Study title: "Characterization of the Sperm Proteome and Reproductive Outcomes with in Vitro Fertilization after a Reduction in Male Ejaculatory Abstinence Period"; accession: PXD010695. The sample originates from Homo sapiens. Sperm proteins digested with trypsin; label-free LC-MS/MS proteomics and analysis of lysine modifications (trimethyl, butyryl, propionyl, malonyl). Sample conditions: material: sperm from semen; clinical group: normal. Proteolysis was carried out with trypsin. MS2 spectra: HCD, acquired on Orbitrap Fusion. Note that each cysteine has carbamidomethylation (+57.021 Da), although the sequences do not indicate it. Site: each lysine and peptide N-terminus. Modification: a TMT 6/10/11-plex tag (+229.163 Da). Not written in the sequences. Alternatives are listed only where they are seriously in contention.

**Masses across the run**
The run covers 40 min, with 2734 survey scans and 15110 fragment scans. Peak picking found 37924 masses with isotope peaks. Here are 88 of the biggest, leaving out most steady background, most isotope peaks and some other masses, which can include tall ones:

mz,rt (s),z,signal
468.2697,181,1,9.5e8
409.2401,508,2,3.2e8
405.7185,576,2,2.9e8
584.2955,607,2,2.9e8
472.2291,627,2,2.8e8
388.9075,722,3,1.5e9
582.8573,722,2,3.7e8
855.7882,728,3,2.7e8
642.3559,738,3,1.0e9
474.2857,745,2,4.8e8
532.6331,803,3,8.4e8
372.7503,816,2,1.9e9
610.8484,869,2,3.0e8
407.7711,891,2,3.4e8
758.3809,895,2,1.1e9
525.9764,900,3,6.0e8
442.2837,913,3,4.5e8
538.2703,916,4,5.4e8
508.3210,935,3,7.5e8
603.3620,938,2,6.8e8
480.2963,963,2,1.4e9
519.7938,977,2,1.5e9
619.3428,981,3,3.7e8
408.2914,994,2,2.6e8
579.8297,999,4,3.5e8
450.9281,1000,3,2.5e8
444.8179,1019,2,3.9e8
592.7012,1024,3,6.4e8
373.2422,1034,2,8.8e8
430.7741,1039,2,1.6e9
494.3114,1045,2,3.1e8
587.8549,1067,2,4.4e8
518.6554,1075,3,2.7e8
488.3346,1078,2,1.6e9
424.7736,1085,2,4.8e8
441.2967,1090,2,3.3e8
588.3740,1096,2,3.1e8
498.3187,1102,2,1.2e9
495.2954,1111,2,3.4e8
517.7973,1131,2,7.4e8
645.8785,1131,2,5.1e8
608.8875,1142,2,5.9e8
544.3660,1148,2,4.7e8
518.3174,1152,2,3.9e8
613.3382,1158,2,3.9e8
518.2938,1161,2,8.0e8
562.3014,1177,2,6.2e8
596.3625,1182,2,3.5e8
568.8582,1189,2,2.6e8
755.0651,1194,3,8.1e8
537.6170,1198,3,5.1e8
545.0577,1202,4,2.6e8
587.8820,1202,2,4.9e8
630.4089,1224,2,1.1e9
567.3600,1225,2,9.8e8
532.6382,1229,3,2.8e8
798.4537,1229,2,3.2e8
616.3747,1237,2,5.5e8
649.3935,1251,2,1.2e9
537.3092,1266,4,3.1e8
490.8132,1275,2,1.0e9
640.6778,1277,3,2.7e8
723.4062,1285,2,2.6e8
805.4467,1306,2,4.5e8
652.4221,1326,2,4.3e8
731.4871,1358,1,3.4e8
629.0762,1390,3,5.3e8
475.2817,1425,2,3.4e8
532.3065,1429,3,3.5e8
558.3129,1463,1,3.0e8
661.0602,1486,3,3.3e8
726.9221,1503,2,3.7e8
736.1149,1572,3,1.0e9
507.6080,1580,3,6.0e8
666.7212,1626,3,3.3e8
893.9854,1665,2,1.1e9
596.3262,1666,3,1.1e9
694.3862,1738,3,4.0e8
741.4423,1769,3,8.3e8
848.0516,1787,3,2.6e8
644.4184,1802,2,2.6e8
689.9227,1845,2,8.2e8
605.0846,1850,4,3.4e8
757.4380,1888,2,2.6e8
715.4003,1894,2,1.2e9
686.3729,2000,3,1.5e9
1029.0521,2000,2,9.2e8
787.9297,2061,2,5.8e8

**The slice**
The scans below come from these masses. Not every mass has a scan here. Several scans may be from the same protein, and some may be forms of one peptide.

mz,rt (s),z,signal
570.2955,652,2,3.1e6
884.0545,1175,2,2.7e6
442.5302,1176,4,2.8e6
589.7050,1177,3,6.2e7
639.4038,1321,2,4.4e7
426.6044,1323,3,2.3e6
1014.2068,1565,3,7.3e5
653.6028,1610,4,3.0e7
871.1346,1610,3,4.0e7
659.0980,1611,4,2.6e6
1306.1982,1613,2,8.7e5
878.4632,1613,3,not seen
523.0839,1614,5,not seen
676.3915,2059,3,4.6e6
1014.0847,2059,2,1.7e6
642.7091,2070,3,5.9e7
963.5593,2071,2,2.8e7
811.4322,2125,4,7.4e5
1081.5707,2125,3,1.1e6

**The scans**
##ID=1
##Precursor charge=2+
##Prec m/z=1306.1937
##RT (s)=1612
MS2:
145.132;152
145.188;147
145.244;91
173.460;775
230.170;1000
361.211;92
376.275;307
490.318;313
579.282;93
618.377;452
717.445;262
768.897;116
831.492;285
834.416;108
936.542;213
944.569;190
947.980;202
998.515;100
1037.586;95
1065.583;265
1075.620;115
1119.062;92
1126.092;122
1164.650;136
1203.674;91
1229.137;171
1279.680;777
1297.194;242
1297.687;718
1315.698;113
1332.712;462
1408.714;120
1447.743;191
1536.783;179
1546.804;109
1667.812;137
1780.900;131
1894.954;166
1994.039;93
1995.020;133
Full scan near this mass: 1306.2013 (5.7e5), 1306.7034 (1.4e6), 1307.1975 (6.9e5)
Ranked matches:
1. MSMKEVDEQMLNVQNK: almost certain
Fragment assignments:
230.170: intact tag
361.211: b1
376.275: y1
490.318: y2
579.282: b3
618.377: y3
717.445: y4
768.897: b9++
831.492: y5
834.416: b10++
936.542: b4
944.569: y6
947.980: b12++
1037.586: a5
1065.583: b5
1075.620: y7
1126.092: y15++
1164.650: b6
1203.674: y8
1279.680: b7
1297.194: precursor-H2O++
1297.687: precursor-NH3++
1315.698: y9-NH3
1332.712: y9
1408.714: b8
1447.743: y10
1536.783: b9
1546.804: y11
1667.812: b10
1780.900: b11
1894.954: b12
1994.039: b13

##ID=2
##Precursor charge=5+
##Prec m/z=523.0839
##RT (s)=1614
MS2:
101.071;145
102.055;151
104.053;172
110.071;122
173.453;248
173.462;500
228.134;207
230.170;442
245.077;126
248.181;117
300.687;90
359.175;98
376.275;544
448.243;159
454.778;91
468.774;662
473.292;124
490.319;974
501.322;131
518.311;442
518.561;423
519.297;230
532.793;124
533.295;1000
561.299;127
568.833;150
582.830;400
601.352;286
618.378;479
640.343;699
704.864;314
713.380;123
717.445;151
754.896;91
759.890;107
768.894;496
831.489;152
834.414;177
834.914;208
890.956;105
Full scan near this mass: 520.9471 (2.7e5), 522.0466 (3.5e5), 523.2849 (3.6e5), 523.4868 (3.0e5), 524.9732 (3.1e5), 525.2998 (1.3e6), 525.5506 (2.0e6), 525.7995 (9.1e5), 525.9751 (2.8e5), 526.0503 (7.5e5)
Same neutral mass as scan 1, in a different charge state and at about the same time. The peaks in common include that scan's b9++, b10++, y1, y2, y3, y4 and y5.
Ranked matches:
1. MSMKEVDEQMLNVQNK: almost certain
Fragment assignments:
101.071: imm(Q)
102.055: imm(E)
104.053: imm(M)
228.134: internal-LN
230.170: intact tag
245.077: internal-DE
359.175: internal-MLN
376.275: y1
448.243: b2
468.774: b4++
473.292: y2-NH3
490.319: y2
533.295: b5++
582.830: b6++
601.352: y3-NH3
618.378: y3
640.343: b7++
704.864: b8++
717.445: y4
759.890: b9-H2O++
768.894: b9++
831.489: y5
834.414: b10++
834.914: b10++ isotope
890.956: b11++

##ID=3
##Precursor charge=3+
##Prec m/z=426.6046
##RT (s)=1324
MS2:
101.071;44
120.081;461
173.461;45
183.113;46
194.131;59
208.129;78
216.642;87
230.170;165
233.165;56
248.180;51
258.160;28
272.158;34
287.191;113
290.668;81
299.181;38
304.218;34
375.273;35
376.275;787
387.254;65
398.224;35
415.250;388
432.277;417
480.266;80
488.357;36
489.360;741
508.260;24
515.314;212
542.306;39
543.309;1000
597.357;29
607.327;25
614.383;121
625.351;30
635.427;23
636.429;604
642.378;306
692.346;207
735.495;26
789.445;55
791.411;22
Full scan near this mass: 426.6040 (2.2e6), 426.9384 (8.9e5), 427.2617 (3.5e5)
Ranked matches:
1. GQQVFLK: almost certain
Fragment assignments:
101.071: imm(Q)
120.081: imm(F)
230.170: intact tag
287.191: b1
376.275: y1
387.254: a2
398.224: b2-NH3
415.250: b2
432.277: y5++
489.360: y2
515.314: a3
543.309: b3
614.383: a4
625.351: b4-NH3
636.429: y3
642.378: b4
735.495: y4
789.445: b5

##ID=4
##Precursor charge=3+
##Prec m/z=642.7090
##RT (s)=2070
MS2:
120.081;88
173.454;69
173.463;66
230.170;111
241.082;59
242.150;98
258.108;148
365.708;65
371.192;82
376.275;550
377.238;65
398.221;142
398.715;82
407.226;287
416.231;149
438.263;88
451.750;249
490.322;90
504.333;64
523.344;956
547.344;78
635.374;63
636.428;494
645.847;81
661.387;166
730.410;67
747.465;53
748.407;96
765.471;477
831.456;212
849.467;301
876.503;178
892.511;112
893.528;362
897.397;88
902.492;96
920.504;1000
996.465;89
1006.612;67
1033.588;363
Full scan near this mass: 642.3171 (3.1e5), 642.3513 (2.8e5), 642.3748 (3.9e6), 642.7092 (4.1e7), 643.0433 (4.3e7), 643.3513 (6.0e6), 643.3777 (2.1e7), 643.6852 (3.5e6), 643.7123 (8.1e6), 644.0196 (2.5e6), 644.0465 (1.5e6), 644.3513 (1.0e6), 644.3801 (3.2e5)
Ranked matches:
1. FIGNSTAIQELFK: almost certain
Fragment assignments:
120.081: imm(F)
230.170: intact tag
242.150: internal-IQ
258.108: internal-QE
371.192: internal-IQE
376.275: y1
377.238: b1
438.263: y5-H2O++
490.322: b2
523.344: y2
547.344: b3
636.428: y3
661.387: b4
730.410: b5-H2O
747.465: y4-H2O
765.471: y4
831.456: b6-H2O
849.467: b6
876.503: y5-NH3
892.511: a7
893.528: y5
902.492: b7-H2O
920.504: b7
1006.612: y6
1033.588: b8

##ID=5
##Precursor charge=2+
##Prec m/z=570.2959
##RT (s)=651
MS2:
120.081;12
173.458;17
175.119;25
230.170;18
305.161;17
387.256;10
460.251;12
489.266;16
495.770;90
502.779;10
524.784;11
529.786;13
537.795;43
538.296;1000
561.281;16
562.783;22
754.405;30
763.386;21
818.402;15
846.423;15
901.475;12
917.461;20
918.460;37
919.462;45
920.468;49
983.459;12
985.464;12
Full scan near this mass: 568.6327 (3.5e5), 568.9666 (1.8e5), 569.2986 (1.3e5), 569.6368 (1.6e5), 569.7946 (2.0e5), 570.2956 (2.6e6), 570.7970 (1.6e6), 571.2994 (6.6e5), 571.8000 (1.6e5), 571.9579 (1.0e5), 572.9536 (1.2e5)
Ranked matches:
1. M(ox)QQGQFR: highly likely
Fragment assignments:
120.081: imm(F)
175.119: y1
230.170: intact tag
305.161: y2-NH3
538.296: precursor-CH4SO++
561.281: precursor-H2O++
754.405: b5-CH4SO
763.386: y6
818.402: b5
901.475: b6-CH4SO

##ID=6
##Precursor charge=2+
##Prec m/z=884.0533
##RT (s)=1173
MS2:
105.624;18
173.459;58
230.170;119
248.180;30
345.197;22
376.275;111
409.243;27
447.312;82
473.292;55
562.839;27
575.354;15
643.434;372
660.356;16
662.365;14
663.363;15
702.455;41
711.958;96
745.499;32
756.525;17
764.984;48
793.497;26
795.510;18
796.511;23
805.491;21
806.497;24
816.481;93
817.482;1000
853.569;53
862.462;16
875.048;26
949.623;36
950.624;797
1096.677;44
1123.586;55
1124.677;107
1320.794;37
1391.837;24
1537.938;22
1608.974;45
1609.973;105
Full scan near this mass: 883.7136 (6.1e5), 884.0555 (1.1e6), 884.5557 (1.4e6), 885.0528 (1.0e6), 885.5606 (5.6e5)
Ranked matches:
1. DKDPPIPVAK: almost certain
Fragment assignments:
230.170: intact tag
345.197: b1
376.275: y1
447.312: y2
473.292: internal-KD
562.839: b6++
575.354: internal-PPIPVA
643.434: y4
702.455: b2
711.958: y9++
756.525: y5
817.482: b3
853.569: y6
875.048: precursor-H2O++
950.624: y7
1096.677: a6
1124.677: b6
1320.794: b8
1391.837: b9

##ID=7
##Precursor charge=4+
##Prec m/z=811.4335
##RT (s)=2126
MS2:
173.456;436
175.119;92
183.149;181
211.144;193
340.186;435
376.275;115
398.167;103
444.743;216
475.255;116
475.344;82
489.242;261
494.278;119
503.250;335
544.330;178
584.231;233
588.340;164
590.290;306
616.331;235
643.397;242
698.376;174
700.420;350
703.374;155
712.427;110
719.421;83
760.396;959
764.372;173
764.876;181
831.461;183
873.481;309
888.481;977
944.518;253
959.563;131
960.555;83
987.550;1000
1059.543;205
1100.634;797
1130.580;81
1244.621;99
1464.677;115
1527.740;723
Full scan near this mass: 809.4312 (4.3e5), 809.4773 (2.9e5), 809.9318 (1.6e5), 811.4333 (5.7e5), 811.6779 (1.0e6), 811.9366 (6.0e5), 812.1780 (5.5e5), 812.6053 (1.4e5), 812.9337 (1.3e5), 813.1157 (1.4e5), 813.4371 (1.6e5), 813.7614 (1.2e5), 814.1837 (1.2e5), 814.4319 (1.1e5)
Ranked matches:
1. SNLVGMGVIPLEYLPGENADALGLTGQER: almost certain
Fragment assignments:
175.119: y1
183.149: internal-IP-CO
211.144: internal-IP
340.186: internal-PLE
398.167: internal-PGEN
489.242: y4
503.250: internal-PLEY
544.330: b3
584.231: internal-PGENAD
590.290: y5
616.331: internal-PLEYL
643.397: b4
700.420: b5
703.374: y6
760.396: y7
764.372: y15++
764.876: y15++ isotope
831.461: b6
873.481: y8
888.481: b7
944.518: y9
987.550: b8
1059.543: y10
1100.634: b9
1130.580: y11
1244.621: y12
1527.740: y15

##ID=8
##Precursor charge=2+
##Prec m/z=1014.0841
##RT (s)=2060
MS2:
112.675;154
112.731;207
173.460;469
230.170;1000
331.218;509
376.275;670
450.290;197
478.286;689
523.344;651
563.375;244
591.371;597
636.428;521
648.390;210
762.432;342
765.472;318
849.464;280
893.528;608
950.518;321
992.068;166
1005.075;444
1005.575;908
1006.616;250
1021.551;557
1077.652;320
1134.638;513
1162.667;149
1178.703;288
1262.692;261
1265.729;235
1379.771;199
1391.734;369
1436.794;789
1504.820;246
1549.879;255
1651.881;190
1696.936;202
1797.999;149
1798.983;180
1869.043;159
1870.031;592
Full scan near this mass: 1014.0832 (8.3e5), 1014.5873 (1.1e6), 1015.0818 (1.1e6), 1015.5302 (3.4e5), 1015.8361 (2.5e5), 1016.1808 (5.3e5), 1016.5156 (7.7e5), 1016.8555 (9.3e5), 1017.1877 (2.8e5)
Compared with scan 4, this peptide measures about 101.05 Da heavier. Recurring here: scan 4's y1, y2, y3, y4, y5 and y6. Moved by the same mass: scan 4's b1 to 478.286 (b2 here), b2 to 591.371 (b3 here), b3 to 648.390 (b4 here), b4 to 762.432 (b5 here), b6 to 950.518 (b7 here).
Ranked matches:
1. TFIGNSTAIQELFK: almost certain
Fragment assignments:
230.170: intact tag
331.218: b1
376.275: y1
450.290: a2
478.286: b2
523.344: y2
563.375: a3
591.371: b3
636.428: y3
648.390: b4
762.432: b5
765.472: y4
849.464: b6
893.528: y5
950.518: b7
1005.075: precursor-H2O++
1005.575: precursor-NH3++
1006.616: y6
1021.551: b8
1077.652: y7
1134.638: b9
1178.703: y8
1262.692: b10
1265.729: y9
1379.771: y10
1391.734: b11
1436.794: y11
1504.820: b12
1549.879: y12
1651.881: b13
1696.936: y13

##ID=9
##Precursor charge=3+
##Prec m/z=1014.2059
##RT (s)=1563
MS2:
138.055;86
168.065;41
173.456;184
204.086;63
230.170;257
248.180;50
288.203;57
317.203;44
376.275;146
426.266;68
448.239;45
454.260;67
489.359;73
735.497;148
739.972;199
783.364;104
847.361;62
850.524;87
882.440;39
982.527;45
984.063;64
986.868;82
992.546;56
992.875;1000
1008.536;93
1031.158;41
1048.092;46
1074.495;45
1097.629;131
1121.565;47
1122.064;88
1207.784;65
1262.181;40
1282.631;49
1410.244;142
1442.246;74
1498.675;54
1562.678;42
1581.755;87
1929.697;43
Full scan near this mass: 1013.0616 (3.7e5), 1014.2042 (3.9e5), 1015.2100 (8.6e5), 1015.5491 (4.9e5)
Ranked matches:
1. SHM(ox)MDVQGSTQDSAIKDFVLK: about even
2. SHMM(ox)DVQGSTQDSAIKDFVLK: about even
The site of the modification is ambiguous.
Fragment assignments (top candidate):
230.170: intact tag
317.203: b1
376.275: y1
426.266: a2
454.260: b2
489.359: y2
735.497: y4
739.972: y9++
783.364: b5-CH4SO
847.361: b5
850.524: y5
882.440: b6-CH4SO
984.063: y14++
992.875: precursor-CH4SO+++
1008.536: precursor-NH3+++
1048.092: y15++
1074.495: b7
1097.629: y16++
1207.784: y6
1498.675: b12-CH4SO
1562.678: b12

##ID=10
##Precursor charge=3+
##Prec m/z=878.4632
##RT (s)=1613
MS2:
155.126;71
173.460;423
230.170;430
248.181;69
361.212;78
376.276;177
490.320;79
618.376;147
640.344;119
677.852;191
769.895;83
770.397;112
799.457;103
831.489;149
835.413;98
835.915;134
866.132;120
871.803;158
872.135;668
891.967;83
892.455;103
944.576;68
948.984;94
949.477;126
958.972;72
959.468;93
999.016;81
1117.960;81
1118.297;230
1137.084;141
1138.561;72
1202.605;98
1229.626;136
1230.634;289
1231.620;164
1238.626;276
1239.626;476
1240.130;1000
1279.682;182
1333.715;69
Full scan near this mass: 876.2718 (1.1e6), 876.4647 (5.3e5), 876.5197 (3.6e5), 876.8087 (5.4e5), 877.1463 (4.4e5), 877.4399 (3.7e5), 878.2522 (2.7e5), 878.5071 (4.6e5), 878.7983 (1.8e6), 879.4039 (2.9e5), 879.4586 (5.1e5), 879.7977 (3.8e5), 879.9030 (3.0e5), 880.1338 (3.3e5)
Compared with scan 2, this peptide measures about 21.98 Da heavier. Recurring here: scan 2's b7++, y1, y2, y3 and y5.
Ranked matches:
1. MSMKEVDEQMLNVQNK + a sodium ion in place of a proton (+21.982 Da) (site open): highly likely
Fragment assignments:
230.170: intact tag
361.212: b1
376.276: y1
490.320: y2
618.376: y3
640.344: b7++
677.852: y9++
831.489: y5
944.576: y6
958.972: b12++
959.468: b12++ isotope
1137.084: y15++
1279.682: b7

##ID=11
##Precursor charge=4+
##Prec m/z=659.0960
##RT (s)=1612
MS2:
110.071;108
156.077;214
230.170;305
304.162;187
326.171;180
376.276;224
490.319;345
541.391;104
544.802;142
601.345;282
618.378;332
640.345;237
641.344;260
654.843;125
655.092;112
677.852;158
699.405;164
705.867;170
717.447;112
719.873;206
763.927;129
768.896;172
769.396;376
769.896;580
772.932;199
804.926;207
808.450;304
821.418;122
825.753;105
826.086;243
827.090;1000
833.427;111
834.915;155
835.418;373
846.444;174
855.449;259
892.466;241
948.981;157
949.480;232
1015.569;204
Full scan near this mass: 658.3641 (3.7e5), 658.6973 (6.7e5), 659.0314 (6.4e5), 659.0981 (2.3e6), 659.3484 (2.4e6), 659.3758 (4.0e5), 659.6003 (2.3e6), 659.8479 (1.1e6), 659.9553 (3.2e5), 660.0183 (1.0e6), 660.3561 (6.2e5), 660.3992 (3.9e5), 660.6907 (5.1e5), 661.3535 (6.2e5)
Ranked matches:
1. MSMKEVDEQMLNVQNK plus a sodium ion in place of a proton (+21.982 Da), site not determined: about even
Fragment assignments:
230.170: intact tag
376.276: y1
490.319: y2
601.345: y3-NH3
618.378: y3
640.345: b7++
654.843: precursor-NH3++++
655.092: precursor-NH3++++ isotope
677.852: y9++
717.447: y4

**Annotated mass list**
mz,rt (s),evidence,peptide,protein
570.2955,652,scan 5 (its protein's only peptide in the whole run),M(ox)QQGQFR,RIBC1 (rests on one peptide)
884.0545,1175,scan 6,DKDPPIPVAK,PDIA4
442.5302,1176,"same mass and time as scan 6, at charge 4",DKDPPIPVAK,PDIA4
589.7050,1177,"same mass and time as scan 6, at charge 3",DKDPPIPVAK,PDIA4
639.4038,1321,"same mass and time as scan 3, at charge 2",GQQVFLK,ACO1 (or a close relative)
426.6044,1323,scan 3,GQQVFLK,ACO1 (or a close relative)
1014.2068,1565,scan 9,SHM(ox)MDVQGSTQDSAIKDFVLK (site uncertain),PDIA4
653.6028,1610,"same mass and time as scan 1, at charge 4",MSMKEVDEQMLNVQNK,TUBB4B (or a close relative)
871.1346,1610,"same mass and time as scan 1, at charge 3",MSMKEVDEQMLNVQNK,TUBB4B (or a close relative)
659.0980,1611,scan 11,"MSMKEVDEQMLNVQNK plus a sodium ion in place of a proton (+21.982 Da), site not determined (only a guess)","TUBB4B (or a close relative), if the peptide is right"
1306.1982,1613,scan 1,MSMKEVDEQMLNVQNK,TUBB4B (or a close relative)
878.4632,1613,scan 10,"MSMKEVDEQMLNVQNK and a sodium ion in place of a proton (+21.982 Da), position not fixed by the fragments",TUBB4B (or a close relative)
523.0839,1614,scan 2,MSMKEVDEQMLNVQNK,TUBB4B (or a close relative)
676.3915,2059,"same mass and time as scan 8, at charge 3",TFIGNSTAIQELFK,TUBB4B (or a close relative)
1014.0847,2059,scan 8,TFIGNSTAIQELFK,TUBB4B (or a close relative)
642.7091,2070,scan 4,FIGNSTAIQELFK,TUBB4B (or a close relative)
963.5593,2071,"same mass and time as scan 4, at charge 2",FIGNSTAIQELFK,TUBB4B (or a close relative)
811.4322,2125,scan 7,SNLVGMGVIPLEYLPGENADALGLTGQER,ACO1
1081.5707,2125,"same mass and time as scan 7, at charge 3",SNLVGMGVIPLEYLPGENADALGLTGQER,ACO1

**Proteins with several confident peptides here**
- Scans 1, 2, 4, 8 and 10: 3 peptides of Tubulin beta-4B chain (TUBB4B, P68371). These scans cover residues 321-336 and 366-379 of its 445 residues. Each could also come from a close relative. Scan 11 may belong here too.
- Scans 3 and 7: 2 peptides of Cytoplasmic aconitate hydratase (ACO1, P21399). These scans cover residues 581-587 and 806-834 of its 889 residues. 1 of the peptides could also come from a close relative.
- Scans 6 and 9: 2 peptides of Protein disulfide-isomerase A4 (PDIA4, P13667). These scans cover residues 110-119 and 371-391 of its 645 residues.